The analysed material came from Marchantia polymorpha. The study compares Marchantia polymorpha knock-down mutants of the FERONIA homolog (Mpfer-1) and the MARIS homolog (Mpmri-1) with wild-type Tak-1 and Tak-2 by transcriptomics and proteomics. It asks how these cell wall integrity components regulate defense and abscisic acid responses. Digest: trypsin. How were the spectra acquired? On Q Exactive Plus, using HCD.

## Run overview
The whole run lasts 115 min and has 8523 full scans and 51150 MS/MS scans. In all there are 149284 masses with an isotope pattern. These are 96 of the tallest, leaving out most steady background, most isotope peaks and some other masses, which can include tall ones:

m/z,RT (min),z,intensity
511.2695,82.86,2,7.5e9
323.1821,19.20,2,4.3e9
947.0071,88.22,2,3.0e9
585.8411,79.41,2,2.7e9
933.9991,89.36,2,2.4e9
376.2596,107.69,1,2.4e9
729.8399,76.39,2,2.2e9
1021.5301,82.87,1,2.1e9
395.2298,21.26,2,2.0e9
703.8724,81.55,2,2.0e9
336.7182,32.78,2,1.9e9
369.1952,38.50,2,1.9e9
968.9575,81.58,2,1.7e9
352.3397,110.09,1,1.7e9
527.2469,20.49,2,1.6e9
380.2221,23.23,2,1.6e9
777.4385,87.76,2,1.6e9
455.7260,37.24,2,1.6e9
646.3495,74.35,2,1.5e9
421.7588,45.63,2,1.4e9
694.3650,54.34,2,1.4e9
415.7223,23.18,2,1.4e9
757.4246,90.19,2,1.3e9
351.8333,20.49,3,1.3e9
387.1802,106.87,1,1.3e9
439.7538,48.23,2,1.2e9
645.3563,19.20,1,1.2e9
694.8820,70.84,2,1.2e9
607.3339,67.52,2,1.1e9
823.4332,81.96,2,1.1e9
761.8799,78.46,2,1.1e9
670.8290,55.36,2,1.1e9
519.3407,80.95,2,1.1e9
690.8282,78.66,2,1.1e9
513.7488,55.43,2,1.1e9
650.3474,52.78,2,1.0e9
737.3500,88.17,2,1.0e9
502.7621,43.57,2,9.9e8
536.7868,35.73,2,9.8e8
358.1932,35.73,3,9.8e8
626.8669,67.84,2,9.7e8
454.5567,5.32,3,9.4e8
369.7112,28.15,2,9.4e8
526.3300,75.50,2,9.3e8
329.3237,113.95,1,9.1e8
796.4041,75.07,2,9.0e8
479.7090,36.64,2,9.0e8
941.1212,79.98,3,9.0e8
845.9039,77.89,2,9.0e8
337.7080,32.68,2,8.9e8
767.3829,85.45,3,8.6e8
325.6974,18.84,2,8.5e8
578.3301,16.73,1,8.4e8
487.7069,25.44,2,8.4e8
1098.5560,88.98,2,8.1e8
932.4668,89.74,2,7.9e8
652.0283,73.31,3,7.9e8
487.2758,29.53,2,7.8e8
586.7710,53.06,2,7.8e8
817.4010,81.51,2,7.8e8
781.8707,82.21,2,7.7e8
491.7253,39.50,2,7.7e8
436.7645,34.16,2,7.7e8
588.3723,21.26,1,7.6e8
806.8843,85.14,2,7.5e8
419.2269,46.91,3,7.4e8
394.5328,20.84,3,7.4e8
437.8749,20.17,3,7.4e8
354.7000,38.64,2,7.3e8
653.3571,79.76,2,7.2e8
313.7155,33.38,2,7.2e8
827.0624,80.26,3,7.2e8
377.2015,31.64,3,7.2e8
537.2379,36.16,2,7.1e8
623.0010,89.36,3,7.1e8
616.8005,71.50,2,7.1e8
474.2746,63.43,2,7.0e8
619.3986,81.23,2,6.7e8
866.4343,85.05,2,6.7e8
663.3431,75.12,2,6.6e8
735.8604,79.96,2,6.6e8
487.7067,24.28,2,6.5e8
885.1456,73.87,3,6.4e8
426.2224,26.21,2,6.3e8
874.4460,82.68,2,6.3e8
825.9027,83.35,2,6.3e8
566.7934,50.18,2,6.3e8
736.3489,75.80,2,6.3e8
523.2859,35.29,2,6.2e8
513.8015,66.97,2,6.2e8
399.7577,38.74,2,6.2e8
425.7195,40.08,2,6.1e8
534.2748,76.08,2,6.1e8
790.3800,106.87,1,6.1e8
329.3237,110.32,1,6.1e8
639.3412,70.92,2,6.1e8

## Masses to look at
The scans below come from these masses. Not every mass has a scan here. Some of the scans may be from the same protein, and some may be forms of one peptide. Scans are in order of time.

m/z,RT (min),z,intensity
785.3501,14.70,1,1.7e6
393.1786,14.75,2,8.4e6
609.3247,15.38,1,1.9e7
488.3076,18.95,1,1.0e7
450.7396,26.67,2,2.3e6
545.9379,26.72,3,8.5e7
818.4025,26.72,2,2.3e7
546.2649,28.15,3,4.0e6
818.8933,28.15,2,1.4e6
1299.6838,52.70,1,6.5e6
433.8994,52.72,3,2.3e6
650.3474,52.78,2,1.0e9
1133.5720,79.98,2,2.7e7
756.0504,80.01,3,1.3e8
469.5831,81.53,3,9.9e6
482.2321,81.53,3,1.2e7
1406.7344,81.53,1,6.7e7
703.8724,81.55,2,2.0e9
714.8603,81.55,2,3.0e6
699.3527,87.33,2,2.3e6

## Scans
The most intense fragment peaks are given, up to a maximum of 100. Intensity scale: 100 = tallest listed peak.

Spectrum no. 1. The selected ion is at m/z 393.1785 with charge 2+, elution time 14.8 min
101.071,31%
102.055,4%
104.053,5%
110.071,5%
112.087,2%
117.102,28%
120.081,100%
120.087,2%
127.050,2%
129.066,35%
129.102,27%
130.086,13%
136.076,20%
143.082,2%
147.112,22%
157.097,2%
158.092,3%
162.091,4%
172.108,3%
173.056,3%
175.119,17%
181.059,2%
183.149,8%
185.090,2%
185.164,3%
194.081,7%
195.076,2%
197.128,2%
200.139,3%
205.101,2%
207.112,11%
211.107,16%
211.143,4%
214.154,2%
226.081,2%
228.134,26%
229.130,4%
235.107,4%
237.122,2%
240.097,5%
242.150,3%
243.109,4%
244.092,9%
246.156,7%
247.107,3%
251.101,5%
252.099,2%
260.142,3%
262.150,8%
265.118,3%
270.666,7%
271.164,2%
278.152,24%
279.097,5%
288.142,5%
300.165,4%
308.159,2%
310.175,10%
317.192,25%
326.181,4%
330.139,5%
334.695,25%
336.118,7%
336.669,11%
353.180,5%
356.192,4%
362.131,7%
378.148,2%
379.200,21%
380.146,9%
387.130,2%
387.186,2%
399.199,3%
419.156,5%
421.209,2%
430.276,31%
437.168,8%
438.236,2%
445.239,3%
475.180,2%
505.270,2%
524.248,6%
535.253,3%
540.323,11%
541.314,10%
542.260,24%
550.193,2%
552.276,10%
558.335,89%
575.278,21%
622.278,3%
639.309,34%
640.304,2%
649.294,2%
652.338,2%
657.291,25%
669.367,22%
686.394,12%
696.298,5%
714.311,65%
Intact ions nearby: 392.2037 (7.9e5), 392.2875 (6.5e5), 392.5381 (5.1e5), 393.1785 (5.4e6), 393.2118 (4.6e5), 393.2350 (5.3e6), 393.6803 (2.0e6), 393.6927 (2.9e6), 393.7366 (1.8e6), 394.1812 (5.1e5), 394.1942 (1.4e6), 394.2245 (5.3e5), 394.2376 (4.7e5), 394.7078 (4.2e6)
Call: AGDYTMK
ID confidence: high
Runners-up: nothing close
From: 33 kDa subunit of oxygen evolving system of photosystem II (AXG93_4295s1910, A0A176WD99)
Interpreted peaks:
| m/z | ion |
|---|---|
| 147.11 | y1 |
| 278.15 | y2 |
| 379.20 | y3 |
| 542.26 | y4 |
| 657.29 | y5 |
| 714.31 | y6 |
| 129.07 | b2 |
| 244.09 | b3 |
| 129.10 | y1-H2O |
| 130.09 | y1-NH3 |
| 260.14 | y2-H2O |
| 524.25 | y4-H2O |
| 696.30 | y6-H2O |
| 226.08 | b3-H2O |
| 101.07 | a2 |
| 336.12 | GDY internal |
| 362.13 | DYT-H2O internal |
| 380.15 | DYT internal |
| 437.17 | GDYT internal |
| 104.05 | immonium M |
| 136.08 | immonium Y |
Probable second peptide in the scan: VQQIAAR (2+, m/z 393.23): y1 175.12, b2 228.13, y2 246.16, y3 317.19, b3 356.19, y4 430.28, y5 558.34, y6 686.39

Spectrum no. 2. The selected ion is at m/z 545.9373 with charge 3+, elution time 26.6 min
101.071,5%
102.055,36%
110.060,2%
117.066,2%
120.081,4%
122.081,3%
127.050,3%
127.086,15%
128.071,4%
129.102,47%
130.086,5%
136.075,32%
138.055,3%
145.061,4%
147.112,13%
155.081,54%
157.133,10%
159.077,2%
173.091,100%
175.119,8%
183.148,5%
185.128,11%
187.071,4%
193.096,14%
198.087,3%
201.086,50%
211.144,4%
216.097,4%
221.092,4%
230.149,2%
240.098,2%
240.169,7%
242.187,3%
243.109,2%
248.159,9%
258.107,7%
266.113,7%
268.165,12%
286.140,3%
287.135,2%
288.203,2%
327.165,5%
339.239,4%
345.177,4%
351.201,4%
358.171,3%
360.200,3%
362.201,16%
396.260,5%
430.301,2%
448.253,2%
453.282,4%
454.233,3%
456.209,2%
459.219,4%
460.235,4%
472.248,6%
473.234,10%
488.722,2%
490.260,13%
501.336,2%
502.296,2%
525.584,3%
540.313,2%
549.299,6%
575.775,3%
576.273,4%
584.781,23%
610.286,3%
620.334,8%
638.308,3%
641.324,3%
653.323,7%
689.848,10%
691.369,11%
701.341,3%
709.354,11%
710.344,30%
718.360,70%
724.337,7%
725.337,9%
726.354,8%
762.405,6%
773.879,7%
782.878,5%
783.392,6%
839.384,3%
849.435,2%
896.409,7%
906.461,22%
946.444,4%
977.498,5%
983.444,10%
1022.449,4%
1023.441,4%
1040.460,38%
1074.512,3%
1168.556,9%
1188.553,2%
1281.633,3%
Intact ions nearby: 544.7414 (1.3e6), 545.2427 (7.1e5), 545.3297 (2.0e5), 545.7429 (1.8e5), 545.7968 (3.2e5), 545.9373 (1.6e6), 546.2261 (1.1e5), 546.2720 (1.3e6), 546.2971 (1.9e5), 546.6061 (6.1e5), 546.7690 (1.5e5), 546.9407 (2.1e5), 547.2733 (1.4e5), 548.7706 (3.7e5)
Call: AEGPLKGSGEGYQNTK
ID confidence: high
Runners-up: nothing close
From: 33 kDa subunit of oxygen evolving system of photosystem II (AXG93_4295s1910, A0A176WD99)
Interpreted peaks:
| m/z | ion |
|---|---|
| 147.11 | y1 |
| 248.16 | y2 |
| 362.20 | y3 |
| 490.26 | y4 |
| 653.32 | y5 |
| 327.17 | y5^2+ |
| 710.34 | y6 |
| 839.38 | y7 |
| 896.41 | y8 |
| 983.44 | y9 |
| 1040.46 | y10 |
| 1168.56 | y11 |
| 584.78 | y11^2+ |
| 1281.63 | y12 |
| 641.32 | y12^2+ |
| 689.85 | y13^2+ |
| 460.24 | y13^3+ |
| 718.36 | y14^2+ |
| 782.88 | y15^2+ |
| 201.09 | b2 |
| 258.11 | b3 |
| 129.10 | y1-H2O |
| 130.09 | y1-NH3 |
| 230.15 | y2-H2O |
| 345.18 | y3-NH3 |
| 472.25 | y4-H2O |
| 473.23 | y4-NH3 |
| 1022.45 | y10-H2O |
| 1023.44 | y10-NH3 |
| 575.78 | y11-H2O^2+ |
| 576.27 | y11-NH3^2+ |
| 709.35 | y14-H2O^2+ |
| 773.88 | y15-H2O^2+ |
| 240.10 | b3-H2O |
| 173.09 | a2 |
| 117.07 | GS-CO internal |
| 127.05 | GS-H2O internal |
| 127.09 | GP-CO internal |
| 145.06 | GS internal |
| 155.08 | GP internal |
| 159.08 | EG-CO internal |
| 183.15 | PL-CO internal |
| 187.07 | EG internal |
| 193.10 | GY-CO internal |
| 198.09 | NT-H2O internal |
| 211.14 | PL internal |
| 216.10 | NT internal |
| 221.09 | GY internal |
| 242.19 | LK internal |
| 243.11 | QN internal |
| 268.17 | GPL internal |
| 339.24 | PLK internal |
| 396.26 | GPLK internal |
| 540.31 | PLKGSG internal |
| 101.07 | immonium Q |
| 102.06 | immonium E |
| 136.08 | immonium Y |
Probable second peptide in the scan: IAGSAAATATTR (2+, m/z 545.80): y1 175.12, b2 185.13, y5 549.30, y6 620.33, y7 691.37, y8 762.41, y9 849.44, y10 906.46, y11 977.50

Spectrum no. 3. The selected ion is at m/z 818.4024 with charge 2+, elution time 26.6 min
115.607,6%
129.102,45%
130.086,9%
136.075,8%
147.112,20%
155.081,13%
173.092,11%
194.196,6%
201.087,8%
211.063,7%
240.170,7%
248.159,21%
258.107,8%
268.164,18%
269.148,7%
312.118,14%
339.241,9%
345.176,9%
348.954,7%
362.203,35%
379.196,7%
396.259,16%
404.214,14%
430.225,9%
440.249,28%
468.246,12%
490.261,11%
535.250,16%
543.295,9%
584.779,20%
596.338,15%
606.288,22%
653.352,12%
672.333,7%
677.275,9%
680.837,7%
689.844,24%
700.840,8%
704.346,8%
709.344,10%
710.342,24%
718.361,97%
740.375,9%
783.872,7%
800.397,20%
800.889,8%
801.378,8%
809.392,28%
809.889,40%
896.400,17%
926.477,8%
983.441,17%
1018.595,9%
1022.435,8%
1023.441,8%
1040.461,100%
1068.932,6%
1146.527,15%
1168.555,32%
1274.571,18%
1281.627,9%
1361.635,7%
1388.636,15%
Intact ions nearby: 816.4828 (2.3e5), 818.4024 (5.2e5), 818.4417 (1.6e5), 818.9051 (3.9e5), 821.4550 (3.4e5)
The same neutral mass as scan 2, in a different charge state and at about the same time. Recurring here: scan 2's y8, y9, y10, y11, y11^2+, y12, y13^2+ and y14^2+.
Call: AEGPLKGSGEGYQNTK
ID confidence: high
Runners-up: nothing close
From: 33 kDa subunit of oxygen evolving system of photosystem II (AXG93_4295s1910, A0A176WD99)
Interpreted peaks:
| m/z | ion |
|---|---|
| 147.11 | y1 |
| 248.16 | y2 |
| 362.20 | y3 |
| 490.26 | y4 |
| 710.34 | y6 |
| 896.40 | y8 |
| 983.44 | y9 |
| 1040.46 | y10 |
| 1168.56 | y11 |
| 584.78 | y11^2+ |
| 1281.63 | y12 |
| 689.84 | y13^2+ |
| 718.36 | y14^2+ |
| 201.09 | b2 |
| 258.11 | b3 |
| 468.25 | b5 |
| 596.34 | b6 |
| 653.35 | b7 |
| 1146.53 | b12 |
| 1388.64 | b14 |
| 129.10 | y1-H2O |
| 130.09 | y1-NH3 |
| 345.18 | y3-NH3 |
| 1022.44 | y10-H2O |
| 1023.44 | y10-NH3 |
| 680.84 | y13-H2O^2+ |
| 709.34 | y14-H2O^2+ |
| 173.09 | a2 |
| 440.25 | a5 |
| 809.39 | p-H2O^2+ |
| 809.89 | p-NH3^2+ |
| 155.08 | GP internal |
| 268.16 | GPL internal |
| 396.26 | GPLK internal |
| 136.08 | immonium Y |

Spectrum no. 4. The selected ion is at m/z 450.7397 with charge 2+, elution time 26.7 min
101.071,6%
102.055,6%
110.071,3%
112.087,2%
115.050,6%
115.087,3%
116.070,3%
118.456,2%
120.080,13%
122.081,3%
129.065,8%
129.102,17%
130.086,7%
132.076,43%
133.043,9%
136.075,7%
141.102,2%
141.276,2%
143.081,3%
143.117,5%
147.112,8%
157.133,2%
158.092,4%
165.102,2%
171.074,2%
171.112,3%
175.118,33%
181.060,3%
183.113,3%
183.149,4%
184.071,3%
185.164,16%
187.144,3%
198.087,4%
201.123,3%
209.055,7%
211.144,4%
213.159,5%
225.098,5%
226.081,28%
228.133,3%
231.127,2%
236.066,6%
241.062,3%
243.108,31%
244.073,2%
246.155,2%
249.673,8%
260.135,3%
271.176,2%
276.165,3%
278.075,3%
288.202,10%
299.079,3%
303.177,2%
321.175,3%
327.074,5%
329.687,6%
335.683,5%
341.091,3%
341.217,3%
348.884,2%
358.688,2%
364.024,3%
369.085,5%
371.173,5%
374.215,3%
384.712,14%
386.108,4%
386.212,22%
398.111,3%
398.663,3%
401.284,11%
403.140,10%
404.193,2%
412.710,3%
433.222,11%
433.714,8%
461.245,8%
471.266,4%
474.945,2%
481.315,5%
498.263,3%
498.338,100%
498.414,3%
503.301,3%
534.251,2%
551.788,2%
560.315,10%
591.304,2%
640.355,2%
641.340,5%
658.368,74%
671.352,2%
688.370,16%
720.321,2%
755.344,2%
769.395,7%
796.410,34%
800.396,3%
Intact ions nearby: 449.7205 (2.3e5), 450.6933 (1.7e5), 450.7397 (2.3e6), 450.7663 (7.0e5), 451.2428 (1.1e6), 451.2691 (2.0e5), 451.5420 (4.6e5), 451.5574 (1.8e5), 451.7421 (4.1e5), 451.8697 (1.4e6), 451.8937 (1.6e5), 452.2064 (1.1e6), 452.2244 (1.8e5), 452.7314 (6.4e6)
Call: NQC(+57.02)PIIR
ID confidence: high
Runners-up: nothing close
From: 33 kDa subunit of oxygen evolving system of photosystem II (AXG93_4295s1910, A0A176WD99)
Interpreted peaks:
| m/z | ion |
|---|---|
| 175.12 | y1 |
| 288.20 | y2 |
| 401.28 | y3 |
| 498.34 | y4 |
| 249.67 | y4^2+ |
| 658.37 | y5 |
| 329.69 | y5^2+ |
| 243.11 | b2 |
| 403.14 | b3 |
| 158.09 | y1-NH3 |
| 271.18 | y2-NH3 |
| 481.32 | y4-NH3 |
| 641.34 | y5-NH3 |
| 321.18 | y5-NH3^2+ |
| 769.40 | y6-NH3 |
| 225.10 | b2-H2O |
| 226.08 | b2-NH3 |
| 386.11 | b3-NH3 |
| 183.15 | PI-CO internal |
| 211.14 | PI internal |
| 371.17 | C(+57.02)PI internal |
| 101.07 | immonium Q |
| 112.09 | immonium R-NH3 |
| 133.04 | immonium C(cam) |

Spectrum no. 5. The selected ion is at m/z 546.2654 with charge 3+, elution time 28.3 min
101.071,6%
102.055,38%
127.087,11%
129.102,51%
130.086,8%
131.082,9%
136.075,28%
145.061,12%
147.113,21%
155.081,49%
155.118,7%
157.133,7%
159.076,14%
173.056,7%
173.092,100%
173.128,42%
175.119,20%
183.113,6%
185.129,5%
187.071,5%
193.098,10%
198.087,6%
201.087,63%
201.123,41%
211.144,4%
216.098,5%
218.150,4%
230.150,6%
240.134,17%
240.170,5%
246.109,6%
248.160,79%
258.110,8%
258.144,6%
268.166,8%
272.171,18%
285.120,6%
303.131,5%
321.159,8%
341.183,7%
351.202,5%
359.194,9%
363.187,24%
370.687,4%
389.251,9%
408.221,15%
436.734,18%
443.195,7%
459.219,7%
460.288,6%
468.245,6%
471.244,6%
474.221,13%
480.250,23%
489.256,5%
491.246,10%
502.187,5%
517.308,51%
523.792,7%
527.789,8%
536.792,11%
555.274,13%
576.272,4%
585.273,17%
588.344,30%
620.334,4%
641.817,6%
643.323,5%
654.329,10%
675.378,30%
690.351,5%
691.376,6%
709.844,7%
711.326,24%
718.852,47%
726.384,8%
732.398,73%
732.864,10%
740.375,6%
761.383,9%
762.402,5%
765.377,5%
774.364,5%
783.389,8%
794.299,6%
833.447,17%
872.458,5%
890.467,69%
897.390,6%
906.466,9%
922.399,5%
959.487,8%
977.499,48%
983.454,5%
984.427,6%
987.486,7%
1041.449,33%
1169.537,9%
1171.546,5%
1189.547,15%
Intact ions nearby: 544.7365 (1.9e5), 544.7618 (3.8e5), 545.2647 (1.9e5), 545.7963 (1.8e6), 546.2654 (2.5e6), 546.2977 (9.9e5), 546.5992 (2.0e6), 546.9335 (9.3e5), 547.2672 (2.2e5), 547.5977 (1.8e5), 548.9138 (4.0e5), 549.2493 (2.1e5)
Compared with scan 3, this peptide measures about 0.98 Da heavier. The peaks in common include scan 3's b2, b3, b5, y1 and y2. Shifted by that mass: scan 3's y3 to 363.19, y4 to 491.25, y6 to 711.33, y8 to 897.39, y9 to 984.43.
Call: AEGPLKGSGEGYQN(+0.98)TK
ID confidence: high
Runners-up: nothing close
From: 33 kDa subunit of oxygen evolving system of photosystem II (AXG93_4295s1910, A0A176WD99)
Interpreted peaks:
| m/z | ion |
|---|---|
| 147.11 | y1 |
| 248.16 | y2 |
| 363.19 | y3 |
| 491.25 | y4 |
| 711.33 | y6 |
| 897.39 | y8 |
| 984.43 | y9 |
| 1041.45 | y10 |
| 1169.54 | y11 |
| 585.27 | y11^2+ |
| 641.82 | y12^2+ |
| 690.35 | y13^2+ |
| 718.85 | y14^2+ |
| 201.09 | b2 |
| 258.11 | b3 |
| 468.25 | b5 |
| 129.10 | y1-H2O |
| 130.09 | y1-NH3 |
| 230.15 | y2-H2O |
| 474.22 | y4-NH3 |
| 576.27 | y11-H2O^2+ |
| 709.84 | y14-H2O^2+ |
| 774.36 | y15-H2O^2+ |
| 173.09 | a2 |
| 268.17 | GPL internal |
| 101.07 | immonium Q |
| 102.06 | immonium E |
| 136.08 | immonium Y |

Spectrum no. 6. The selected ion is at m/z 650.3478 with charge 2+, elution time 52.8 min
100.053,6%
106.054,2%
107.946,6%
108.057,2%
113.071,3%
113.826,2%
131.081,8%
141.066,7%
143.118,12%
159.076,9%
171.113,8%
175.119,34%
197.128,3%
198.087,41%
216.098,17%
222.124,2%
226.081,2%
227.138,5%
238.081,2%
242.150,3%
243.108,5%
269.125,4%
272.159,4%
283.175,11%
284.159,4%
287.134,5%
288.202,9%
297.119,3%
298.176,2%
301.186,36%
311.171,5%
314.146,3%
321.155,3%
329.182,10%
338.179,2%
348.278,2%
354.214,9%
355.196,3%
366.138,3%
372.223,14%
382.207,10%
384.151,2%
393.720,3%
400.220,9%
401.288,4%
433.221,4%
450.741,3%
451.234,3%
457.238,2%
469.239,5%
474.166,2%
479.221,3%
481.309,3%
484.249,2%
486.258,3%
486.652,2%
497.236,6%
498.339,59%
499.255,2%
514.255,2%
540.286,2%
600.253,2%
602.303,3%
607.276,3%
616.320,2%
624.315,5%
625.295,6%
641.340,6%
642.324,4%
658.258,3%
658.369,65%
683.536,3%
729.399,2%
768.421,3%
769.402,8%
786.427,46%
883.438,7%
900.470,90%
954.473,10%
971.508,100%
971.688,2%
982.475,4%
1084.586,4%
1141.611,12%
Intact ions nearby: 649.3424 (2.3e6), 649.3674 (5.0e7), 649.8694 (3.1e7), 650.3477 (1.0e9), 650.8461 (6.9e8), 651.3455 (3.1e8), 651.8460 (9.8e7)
Against scan 4, this peptide measures about 399.22 Da heavier. The peaks in common include that scan's y1, y2, y3, y4 and y5. Moved by the same mass: scan 4's b2 to 642.32 (b7 here).
Call: GTGLANQC(+57.02)PIIR
ID confidence: high
Runners-up: nothing close
From: 33 kDa subunit of oxygen evolving system of photosystem II (AXG93_4295s1910, A0A176WD99)
Interpreted peaks:
| m/z | ion |
|---|---|
| 175.12 | y1 |
| 288.20 | y2 |
| 401.29 | y3 |
| 498.34 | y4 |
| 658.37 | y5 |
| 786.43 | y6 |
| 393.72 | y6^2+ |
| 900.47 | y7 |
| 450.74 | y7^2+ |
| 971.51 | y8 |
| 486.26 | y8^2+ |
| 1084.59 | y9 |
| 1141.61 | y10 |
| 159.08 | b2 |
| 216.10 | b3 |
| 329.18 | b4 |
| 400.22 | b5 |
| 642.32 | b7 |
| 481.31 | y4-NH3 |
| 769.40 | y6-NH3 |
| 883.44 | y7-NH3 |
| 954.47 | y8-NH3 |
| 141.07 | b2-H2O |
| 198.09 | b3-H2O |
| 311.17 | b4-H2O |
| 382.21 | b5-H2O |
| 497.24 | b6-NH3 |
| 624.32 | b7-H2O |
| 625.30 | b7-NH3 |
| 131.08 | a2 |
| 301.19 | a4 |
| 372.22 | a5 |
| 641.34 | p-H2O^2+ |
| 143.12 | GL-CO internal |
| 171.11 | GL internal |
| 242.15 | GLA internal |
| 243.11 | NQ internal |
| 272.16 | TGL internal |
| 314.15 | ANQ internal |

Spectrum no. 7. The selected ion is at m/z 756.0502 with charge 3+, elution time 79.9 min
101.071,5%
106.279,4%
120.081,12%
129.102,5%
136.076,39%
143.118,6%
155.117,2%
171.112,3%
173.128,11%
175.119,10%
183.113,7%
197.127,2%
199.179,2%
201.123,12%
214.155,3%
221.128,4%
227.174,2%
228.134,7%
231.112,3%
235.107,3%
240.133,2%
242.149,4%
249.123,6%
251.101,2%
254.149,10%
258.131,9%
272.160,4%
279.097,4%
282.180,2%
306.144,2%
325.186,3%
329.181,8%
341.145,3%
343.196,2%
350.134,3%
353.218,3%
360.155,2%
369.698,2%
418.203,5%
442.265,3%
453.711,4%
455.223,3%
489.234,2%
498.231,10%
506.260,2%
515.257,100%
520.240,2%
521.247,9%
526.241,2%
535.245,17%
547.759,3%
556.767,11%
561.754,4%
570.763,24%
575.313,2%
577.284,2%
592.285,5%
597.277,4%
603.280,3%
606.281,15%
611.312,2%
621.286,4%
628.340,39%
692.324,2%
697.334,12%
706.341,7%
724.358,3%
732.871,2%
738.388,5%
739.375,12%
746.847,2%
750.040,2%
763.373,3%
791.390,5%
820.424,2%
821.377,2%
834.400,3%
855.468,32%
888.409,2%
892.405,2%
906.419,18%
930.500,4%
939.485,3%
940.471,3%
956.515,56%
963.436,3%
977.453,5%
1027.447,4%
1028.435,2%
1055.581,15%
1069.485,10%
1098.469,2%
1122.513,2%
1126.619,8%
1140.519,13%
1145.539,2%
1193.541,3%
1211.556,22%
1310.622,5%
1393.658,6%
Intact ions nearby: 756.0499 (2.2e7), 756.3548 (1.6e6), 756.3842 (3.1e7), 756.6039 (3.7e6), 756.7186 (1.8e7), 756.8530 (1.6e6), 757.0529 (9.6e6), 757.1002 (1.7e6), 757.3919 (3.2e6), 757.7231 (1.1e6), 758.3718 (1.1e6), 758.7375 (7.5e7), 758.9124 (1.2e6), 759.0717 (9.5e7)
Call: FTEKDGIDYAAVTVQLPGGER
ID confidence: high
Runners-up: nothing close
From: 33 kDa subunit of oxygen evolving system of photosystem II (AXG93_4295s1910, A0A176WD99)
Interpreted peaks:
| m/z | ion |
|---|---|
| 175.12 | y1 |
| 418.20 | y4 |
| 515.26 | y5 |
| 258.13 | y5^2+ |
| 628.34 | y6 |
| 855.47 | y8 |
| 956.52 | y9 |
| 1055.58 | y10 |
| 1126.62 | y11 |
| 249.12 | b2 |
| 506.26 | b4 |
| 621.29 | b5 |
| 791.39 | b7 |
| 906.42 | b8 |
| 453.71 | b8^2+ |
| 1069.49 | b9 |
| 535.25 | b9^2+ |
| 1140.52 | b10 |
| 570.76 | b10^2+ |
| 1211.56 | b11 |
| 606.28 | b11^2+ |
| 1310.62 | b12 |
| 706.34 | b13^2+ |
| 498.23 | y5-NH3 |
| 611.31 | y6-NH3 |
| 739.38 | y7-NH3 |
| 369.70 | y7-H2O^2+ |
| 939.49 | y9-NH3 |
| 231.11 | b2-H2O |
| 360.16 | b3-H2O |
| 489.23 | b4-NH3 |
| 603.28 | b5-H2O |
| 888.41 | b8-H2O |
| 526.24 | b9-H2O^2+ |
| 1122.51 | b10-H2O |
| 561.75 | b10-H2O^2+ |
| 1193.54 | b11-H2O |
| 597.28 | b11-H2O^2+ |
| 1393.66 | b13-H2O |
| 697.33 | b13-H2O^2+ |
| 221.13 | a2 |
| 750.04 | p-H2O^3+ |
| 143.12 | GI-CO internal |
| 171.11 | GI internal |
| 173.13 | VT-CO internal |
| 183.11 | VT-H2O internal |
| 201.12 | VT internal |
| 214.16 | QL-CO internal |
| 228.13 | VQ internal |
| 235.11 | YA internal |
| 242.15 | QL internal |
| 251.10 | DY-CO internal |
| 254.15 | AVT-H2O internal |
| 272.16 | AVT internal |
| 279.10 | DY internal |
| 306.14 | YAA internal |
| 325.19 | LPGG internal |
| 329.18 | TVQ internal |
| 341.15 | PGGE internal |
| 343.20 | AAVT internal |
| 350.13 | DYA internal |
| 442.27 | TVQL internal |
| 101.07 | immonium Q |
| 120.08 | immonium F |
| 136.08 | immonium Y |

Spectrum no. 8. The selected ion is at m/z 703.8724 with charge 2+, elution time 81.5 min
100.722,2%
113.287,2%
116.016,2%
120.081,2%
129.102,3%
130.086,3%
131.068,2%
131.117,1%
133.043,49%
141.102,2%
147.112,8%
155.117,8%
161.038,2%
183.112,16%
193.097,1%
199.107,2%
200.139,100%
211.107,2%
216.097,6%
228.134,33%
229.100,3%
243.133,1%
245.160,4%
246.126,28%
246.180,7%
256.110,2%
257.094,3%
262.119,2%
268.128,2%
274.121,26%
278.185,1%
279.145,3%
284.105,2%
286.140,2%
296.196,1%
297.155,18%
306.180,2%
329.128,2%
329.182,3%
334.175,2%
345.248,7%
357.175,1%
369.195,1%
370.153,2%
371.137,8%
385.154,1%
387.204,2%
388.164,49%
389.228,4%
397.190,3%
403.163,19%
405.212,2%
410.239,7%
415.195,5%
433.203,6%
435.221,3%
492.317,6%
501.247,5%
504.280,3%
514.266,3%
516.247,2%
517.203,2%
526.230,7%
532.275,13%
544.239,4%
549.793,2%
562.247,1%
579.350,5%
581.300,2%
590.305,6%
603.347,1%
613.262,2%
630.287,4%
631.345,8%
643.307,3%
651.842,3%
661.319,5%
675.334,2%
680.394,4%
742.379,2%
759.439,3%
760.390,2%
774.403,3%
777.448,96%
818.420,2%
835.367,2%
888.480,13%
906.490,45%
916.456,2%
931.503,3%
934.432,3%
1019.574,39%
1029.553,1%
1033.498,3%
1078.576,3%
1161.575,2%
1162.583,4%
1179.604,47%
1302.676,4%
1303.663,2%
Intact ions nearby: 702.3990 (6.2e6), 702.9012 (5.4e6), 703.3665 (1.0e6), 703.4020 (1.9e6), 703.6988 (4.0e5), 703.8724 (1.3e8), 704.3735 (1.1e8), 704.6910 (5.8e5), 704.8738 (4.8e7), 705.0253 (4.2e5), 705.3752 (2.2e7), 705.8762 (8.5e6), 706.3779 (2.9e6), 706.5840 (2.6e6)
Call: NLC(+57.02)LEPTSFVVK
ID confidence: high
Runners-up: nothing close
From: 33 kDa subunit of oxygen evolving system of photosystem II (AXG93_4295s1910, A0A176WD99)
Interpreted peaks:
| m/z | ion |
|---|---|
| 147.11 | y1 |
| 246.18 | y2 |
| 345.25 | y3 |
| 492.32 | y4 |
| 579.35 | y5 |
| 680.39 | y6 |
| 777.45 | y7 |
| 389.23 | y7^2+ |
| 906.49 | y8 |
| 1019.57 | y9 |
| 1179.60 | y10 |
| 590.31 | y10^2+ |
| 228.13 | b2 |
| 388.16 | b3 |
| 501.25 | b4 |
| 630.29 | b5 |
| 129.10 | y1-H2O |
| 130.09 | y1-NH3 |
| 759.44 | y7-H2O |
| 888.48 | y8-H2O |
| 1162.58 | y10-NH3 |
| 581.30 | y10-H2O^2+ |
| 211.11 | b2-NH3 |
| 370.15 | b3-H2O |
| 371.14 | b3-NH3 |
| 613.26 | b5-NH3 |
| 200.14 | a2 |
| 199.11 | PT internal |
| 243.13 | LE internal |
| 246.13 | LC(+57.02)-CO internal |
| 268.13 | PTS-H2O internal |
| 274.12 | LC(+57.02) internal |
| 286.14 | PTS internal |
| 334.18 | SFV internal |
| 385.15 | C(+57.02)LE-H2O internal |
| 387.20 | LC(+57.02)L internal |
| 403.16 | C(+57.02)LE internal |
| 435.22 | TSFV internal |
| 516.25 | LC(+57.02)LE internal |
| 532.28 | PTSFV internal |
| 631.35 | PTSFVV internal |
| 120.08 | immonium F |
| 133.04 | immonium C(cam) |

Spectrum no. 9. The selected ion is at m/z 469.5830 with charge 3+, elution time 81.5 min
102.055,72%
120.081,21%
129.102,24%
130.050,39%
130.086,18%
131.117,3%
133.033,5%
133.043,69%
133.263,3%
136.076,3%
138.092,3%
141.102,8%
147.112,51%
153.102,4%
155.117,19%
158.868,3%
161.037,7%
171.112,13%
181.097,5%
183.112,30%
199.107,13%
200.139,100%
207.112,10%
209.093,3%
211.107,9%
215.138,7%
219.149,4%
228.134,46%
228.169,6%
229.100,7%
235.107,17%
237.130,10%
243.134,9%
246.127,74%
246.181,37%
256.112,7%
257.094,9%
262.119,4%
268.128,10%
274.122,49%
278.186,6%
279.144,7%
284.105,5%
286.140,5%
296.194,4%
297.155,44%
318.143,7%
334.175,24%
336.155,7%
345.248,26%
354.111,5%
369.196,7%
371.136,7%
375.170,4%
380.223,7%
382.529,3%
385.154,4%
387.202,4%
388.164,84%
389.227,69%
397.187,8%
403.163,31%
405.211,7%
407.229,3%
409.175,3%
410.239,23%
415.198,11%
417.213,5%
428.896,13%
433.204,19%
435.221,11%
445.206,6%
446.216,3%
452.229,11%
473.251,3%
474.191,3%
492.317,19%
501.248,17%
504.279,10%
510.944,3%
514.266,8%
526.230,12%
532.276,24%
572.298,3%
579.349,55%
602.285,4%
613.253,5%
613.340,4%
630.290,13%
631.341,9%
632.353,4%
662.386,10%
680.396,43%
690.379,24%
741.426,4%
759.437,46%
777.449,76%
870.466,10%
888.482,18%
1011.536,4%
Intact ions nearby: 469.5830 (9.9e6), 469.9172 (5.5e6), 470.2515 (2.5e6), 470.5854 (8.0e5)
The same neutral mass as scan 8, in a different charge state and at about the same time. The peaks in common include that scan's y1, y2, y3, y4, y5, y6, y7 and y7^2+.
Call: NLC(+57.02)LEPTSFVVK
ID confidence: high
Runners-up: nothing close
From: 33 kDa subunit of oxygen evolving system of photosystem II (AXG93_4295s1910, A0A176WD99)
Interpreted peaks:
| m/z | ion |
|---|---|
| 147.11 | y1 |
| 246.18 | y2 |
| 345.25 | y3 |
| 492.32 | y4 |
| 579.35 | y5 |
| 680.40 | y6 |
| 777.45 | y7 |
| 389.23 | y7^2+ |
| 228.13 | b2 |
| 388.16 | b3 |
| 501.25 | b4 |
| 630.29 | b5 |
| 129.10 | y1-H2O |
| 130.09 | y1-NH3 |
| 228.17 | y2-H2O |
| 662.39 | y6-H2O |
| 759.44 | y7-H2O |
| 380.22 | y7-H2O^2+ |
| 888.48 | y8-H2O |
| 211.11 | b2-NH3 |
| 371.14 | b3-NH3 |
| 200.14 | a2 |
| 473.25 | a4 |
| 171.11 | PT-CO internal |
| 181.10 | PT-H2O internal |
| 199.11 | PT internal |
| 207.11 | SF-CO internal |
| 215.14 | LE-CO internal |
| 235.11 | SF internal |
| 243.13 | LE internal |
| 246.13 | LC(+57.02)-CO internal |
| 268.13 | PTS-H2O internal |
| 274.12 | LC(+57.02) internal |
| 286.14 | PTS internal |
| 318.14 | TSF-H2O internal |
| 334.18 | SFV internal |
| 336.16 | TSF internal |
| 385.15 | C(+57.02)LE-H2O internal |
| 387.20 | LC(+57.02)L internal |
| 403.16 | C(+57.02)LE internal |
| 433.20 | PTSF internal |
| 435.22 | TSFV internal |
| 532.28 | PTSFV internal |
| 631.34 | PTSFVV internal |
| 102.06 | immonium E |
| 120.08 | immonium F |
| 133.04 | immonium C(cam) |

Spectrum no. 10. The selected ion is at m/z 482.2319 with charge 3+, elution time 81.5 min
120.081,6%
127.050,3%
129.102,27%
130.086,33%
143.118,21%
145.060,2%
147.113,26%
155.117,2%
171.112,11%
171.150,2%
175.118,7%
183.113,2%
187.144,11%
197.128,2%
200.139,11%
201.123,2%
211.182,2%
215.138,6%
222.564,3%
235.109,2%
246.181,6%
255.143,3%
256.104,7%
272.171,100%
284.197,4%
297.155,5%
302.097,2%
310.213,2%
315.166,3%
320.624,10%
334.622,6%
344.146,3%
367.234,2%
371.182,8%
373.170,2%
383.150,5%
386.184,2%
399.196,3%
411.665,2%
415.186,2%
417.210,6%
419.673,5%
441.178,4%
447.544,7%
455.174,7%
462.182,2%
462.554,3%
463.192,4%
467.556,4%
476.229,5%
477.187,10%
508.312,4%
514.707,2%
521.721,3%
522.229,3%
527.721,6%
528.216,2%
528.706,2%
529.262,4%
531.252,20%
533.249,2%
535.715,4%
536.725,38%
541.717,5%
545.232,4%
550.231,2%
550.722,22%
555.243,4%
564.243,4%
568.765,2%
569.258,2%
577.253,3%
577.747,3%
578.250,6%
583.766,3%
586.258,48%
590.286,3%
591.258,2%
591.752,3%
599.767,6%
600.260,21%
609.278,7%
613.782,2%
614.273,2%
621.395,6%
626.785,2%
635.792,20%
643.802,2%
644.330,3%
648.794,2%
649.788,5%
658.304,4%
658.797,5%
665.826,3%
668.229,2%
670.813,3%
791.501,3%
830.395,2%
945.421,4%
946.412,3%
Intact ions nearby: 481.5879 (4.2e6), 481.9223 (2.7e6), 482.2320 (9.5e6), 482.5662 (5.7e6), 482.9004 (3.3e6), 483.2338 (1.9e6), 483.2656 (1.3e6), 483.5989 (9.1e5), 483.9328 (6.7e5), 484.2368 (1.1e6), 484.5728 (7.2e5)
Call: NLC(+57.02)LEPTSFVVK, carrying a calcium ion in place of two protons (+37.947 Da) at an undetermined site
ID confidence: low
Runners-up: nothing close
From: 33 kDa subunit of oxygen evolving system of photosystem II (AXG93_4295s1910, A0A176WD99), if the peptide is right
Interpreted peaks:
| m/z | ion |
|---|---|
| 147.11 | y1 |
| 246.18 | y2 |
| 529.26 | y9^2+ |
| 609.28 | y10^2+ |
| 665.83 | y11^2+ |
| 668.23 | b5 |
| 129.10 | y1-H2O |
| 130.09 | y1-NH3 |
| 200.14 | a2 |
| 476.23 | p-H2O^3+ |
| 120.08 | immonium F |

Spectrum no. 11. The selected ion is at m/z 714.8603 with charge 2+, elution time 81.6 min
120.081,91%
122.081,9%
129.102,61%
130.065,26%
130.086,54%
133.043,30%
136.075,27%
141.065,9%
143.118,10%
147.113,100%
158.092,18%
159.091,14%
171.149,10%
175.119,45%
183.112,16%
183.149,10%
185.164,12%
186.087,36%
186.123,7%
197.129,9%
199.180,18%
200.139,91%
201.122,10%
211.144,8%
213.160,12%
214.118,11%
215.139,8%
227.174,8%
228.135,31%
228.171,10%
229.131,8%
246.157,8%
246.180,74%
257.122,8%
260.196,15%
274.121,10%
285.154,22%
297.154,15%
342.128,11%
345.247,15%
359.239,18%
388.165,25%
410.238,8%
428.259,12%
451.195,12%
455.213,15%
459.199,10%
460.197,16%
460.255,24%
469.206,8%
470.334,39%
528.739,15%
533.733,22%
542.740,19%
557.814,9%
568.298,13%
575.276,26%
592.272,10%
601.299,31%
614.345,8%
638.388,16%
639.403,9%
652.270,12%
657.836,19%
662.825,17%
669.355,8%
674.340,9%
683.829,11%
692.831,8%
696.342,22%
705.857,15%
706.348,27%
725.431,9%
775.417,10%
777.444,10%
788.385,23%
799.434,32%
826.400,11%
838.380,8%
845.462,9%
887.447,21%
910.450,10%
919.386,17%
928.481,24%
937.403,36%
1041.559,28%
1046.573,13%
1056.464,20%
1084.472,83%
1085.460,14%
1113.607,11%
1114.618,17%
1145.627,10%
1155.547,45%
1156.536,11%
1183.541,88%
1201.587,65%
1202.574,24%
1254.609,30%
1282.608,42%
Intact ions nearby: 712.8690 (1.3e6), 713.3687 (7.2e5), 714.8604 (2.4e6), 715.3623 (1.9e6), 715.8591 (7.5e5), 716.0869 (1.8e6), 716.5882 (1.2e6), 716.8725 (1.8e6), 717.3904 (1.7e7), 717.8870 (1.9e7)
Relative to scan 8, this peptide measures about 21.98 Da heavier. Shared peaks include that scan's b2, b3, y1, y2, y3 and y7. Shifted by that mass, divided by the ion's charge: scan 8's b5 to 652.27, y8 to 928.48, y9 to 1041.56, y10 to 1201.59, y10^2+ to 601.30.
Call: NLC(+57.02)LEPTSFVVK and a sodium ion in place of a proton (+21.982 Da), position not fixed by the fragments
ID confidence: fairly high
Runners-up: nothing close
From: 33 kDa subunit of oxygen evolving system of photosystem II (AXG93_4295s1910, A0A176WD99)
Interpreted peaks:
| m/z | ion |
|---|---|
| 147.11 | y1 |
| 246.18 | y2 |
| 345.25 | y3 |
| 777.44 | y7 |
| 928.48 | y8 |
| 1041.56 | y9 |
| 1201.59 | y10 |
| 601.30 | y10^2+ |
| 657.84 | y11^2+ |
| 228.14 | b2 |
| 388.17 | b3 |
| 652.27 | b5 |
| 937.40 | b8 |
| 1084.47 | b9 |
| 1183.54 | b10 |
| 1282.61 | b11 |
| 129.10 | y1-H2O |
| 130.09 | y1-NH3 |
| 228.17 | y2-H2O |
| 919.39 | b8-H2O |
| 200.14 | a2 |
| 1155.55 | a10 |
| 1254.61 | a11 |
| 705.86 | p-H2O^2+ |
| 706.35 | p-NH3^2+ |
| 274.12 | LC(+57.02) internal |
| 120.08 | immonium F |
| 133.04 | immonium C(cam) |

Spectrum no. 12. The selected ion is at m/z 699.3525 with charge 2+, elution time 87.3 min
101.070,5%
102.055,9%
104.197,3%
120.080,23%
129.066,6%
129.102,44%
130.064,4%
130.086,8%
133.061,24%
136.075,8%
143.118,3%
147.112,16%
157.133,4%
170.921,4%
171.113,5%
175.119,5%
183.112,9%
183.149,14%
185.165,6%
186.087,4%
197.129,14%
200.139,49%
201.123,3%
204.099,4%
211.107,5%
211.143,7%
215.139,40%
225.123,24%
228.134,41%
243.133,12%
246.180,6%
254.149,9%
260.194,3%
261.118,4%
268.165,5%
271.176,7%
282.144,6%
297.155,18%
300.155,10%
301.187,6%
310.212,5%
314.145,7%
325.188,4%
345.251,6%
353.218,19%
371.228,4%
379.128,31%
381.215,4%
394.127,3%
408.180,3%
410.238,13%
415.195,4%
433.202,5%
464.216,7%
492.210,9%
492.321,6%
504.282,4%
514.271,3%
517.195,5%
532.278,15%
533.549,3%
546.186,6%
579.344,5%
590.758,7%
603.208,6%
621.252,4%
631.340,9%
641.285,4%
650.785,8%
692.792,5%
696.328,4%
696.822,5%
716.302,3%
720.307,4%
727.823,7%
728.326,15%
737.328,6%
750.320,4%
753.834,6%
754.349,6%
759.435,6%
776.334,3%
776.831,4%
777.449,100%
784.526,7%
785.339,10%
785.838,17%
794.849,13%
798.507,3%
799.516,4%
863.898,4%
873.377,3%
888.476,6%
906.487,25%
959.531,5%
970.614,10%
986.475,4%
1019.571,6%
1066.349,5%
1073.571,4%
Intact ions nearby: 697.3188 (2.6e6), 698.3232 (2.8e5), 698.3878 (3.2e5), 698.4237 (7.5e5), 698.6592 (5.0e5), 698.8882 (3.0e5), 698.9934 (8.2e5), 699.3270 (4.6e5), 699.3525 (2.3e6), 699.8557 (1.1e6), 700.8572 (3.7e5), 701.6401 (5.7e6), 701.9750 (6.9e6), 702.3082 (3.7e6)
Against scan 9, the neutral mass is about 9.04 Da lighter. Recurring here: scan 9's b2, y1, y2, y3, y4, y5 and y7. Shifted by that mass: that scan's b3 to 379.13, b4 to 492.21, b5 to 621.25.
Call: NLC(+47.98)LEPTSFVVK
ID confidence: fairly high
Runners-up: nothing close
From: 33 kDa subunit of oxygen evolving system of photosystem II (AXG93_4295s1910, A0A176WD99)
Interpreted peaks:
| m/z | ion |
|---|---|
| 147.11 | y1 |
| 246.18 | y2 |
| 345.25 | y3 |
| 492.32 | y4 |
| 579.34 | y5 |
| 777.45 | y7 |
| 906.49 | y8 |
| 1019.57 | y9 |
| 228.13 | b2 |
| 379.13 | b3 |
| 492.21 | b4 |
| 621.25 | b5 |
| 129.10 | y1-H2O |
| 130.09 | y1-NH3 |
| 759.44 | y7-H2O |
| 888.48 | y8-H2O |
| 211.11 | b2-NH3 |
| 200.14 | a2 |
| 464.22 | a4 |
| 394.13 | C(+47.98)LE internal |
| 532.28 | PTSFV internal |
| 631.34 | PTSFVV internal |
| 102.06 | immonium E |
| 120.08 | immonium F |

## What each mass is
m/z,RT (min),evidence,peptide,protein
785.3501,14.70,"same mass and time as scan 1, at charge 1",AGDYTMK,33 kDa subunit of oxygen evolving system of photosystem II (A0A176WD99)
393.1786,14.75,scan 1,AGDYTMK,33 kDa subunit of oxygen evolving system of photosystem II (A0A176WD99)
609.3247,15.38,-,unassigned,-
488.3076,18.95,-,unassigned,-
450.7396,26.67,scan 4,NQC(+57.02)PIIR,33 kDa subunit of oxygen evolving system of photosystem II (A0A176WD99)
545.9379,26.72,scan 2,AEGPLKGSGEGYQNTK,33 kDa subunit of oxygen evolving system of photosystem II (A0A176WD99)
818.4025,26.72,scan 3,AEGPLKGSGEGYQNTK,33 kDa subunit of oxygen evolving system of photosystem II (A0A176WD99)
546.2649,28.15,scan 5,AEGPLKGSGEGYQN(+0.98)TK,33 kDa subunit of oxygen evolving system of photosystem II (A0A176WD99)
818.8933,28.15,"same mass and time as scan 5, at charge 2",AEGPLKGSGEGYQN(+0.98)TK,33 kDa subunit of oxygen evolving system of photosystem II (A0A176WD99)
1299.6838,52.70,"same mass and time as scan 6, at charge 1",GTGLANQC(+57.02)PIIR,33 kDa subunit of oxygen evolving system of photosystem II (A0A176WD99)
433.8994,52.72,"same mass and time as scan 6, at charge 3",GTGLANQC(+57.02)PIIR,33 kDa subunit of oxygen evolving system of photosystem II (A0A176WD99)
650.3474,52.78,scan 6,GTGLANQC(+57.02)PIIR,33 kDa subunit of oxygen evolving system of photosystem II (A0A176WD99)
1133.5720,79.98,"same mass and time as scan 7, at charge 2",FTEKDGIDYAAVTVQLPGGER,33 kDa subunit of oxygen evolving system of photosystem II (A0A176WD99)
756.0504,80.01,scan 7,FTEKDGIDYAAVTVQLPGGER,33 kDa subunit of oxygen evolving system of photosystem II (A0A176WD99)
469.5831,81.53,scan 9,NLC(+57.02)LEPTSFVVK,33 kDa subunit of oxygen evolving system of photosystem II (A0A176WD99)
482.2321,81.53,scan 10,NLC(+57.02)LEPTSFVVK with a calcium ion in place of two protons (+37.947 Da); the site is not settled (only a guess),"33 kDa subunit of oxygen evolving system of photosystem II (A0A176WD99), if the peptide is right"
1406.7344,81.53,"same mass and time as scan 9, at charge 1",NLC(+57.02)LEPTSFVVK,33 kDa subunit of oxygen evolving system of photosystem II (A0A176WD99)
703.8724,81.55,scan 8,NLC(+57.02)LEPTSFVVK,33 kDa subunit of oxygen evolving system of photosystem II (A0A176WD99)
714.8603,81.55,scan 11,"NLC(+57.02)LEPTSFVVK plus a sodium ion in place of a proton (+21.982 Da), site not determined",33 kDa subunit of oxygen evolving system of photosystem II (A0A176WD99)
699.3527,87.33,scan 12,NLC(+47.98)LEPTSFVVK,33 kDa subunit of oxygen evolving system of photosystem II (A0A176WD99)

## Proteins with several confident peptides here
- Scans 1, 2, 3, 4, 5, 6, 7, 8, 9, 11 and 12: 6 peptides of 33 kDa subunit of oxygen evolving system of photosystem II (AXG93_4295s1910, A0A176WD99). These scans cover residues 104-115, 125-159 and 185-205 of its 329 residues. Scan 10 may belong here too.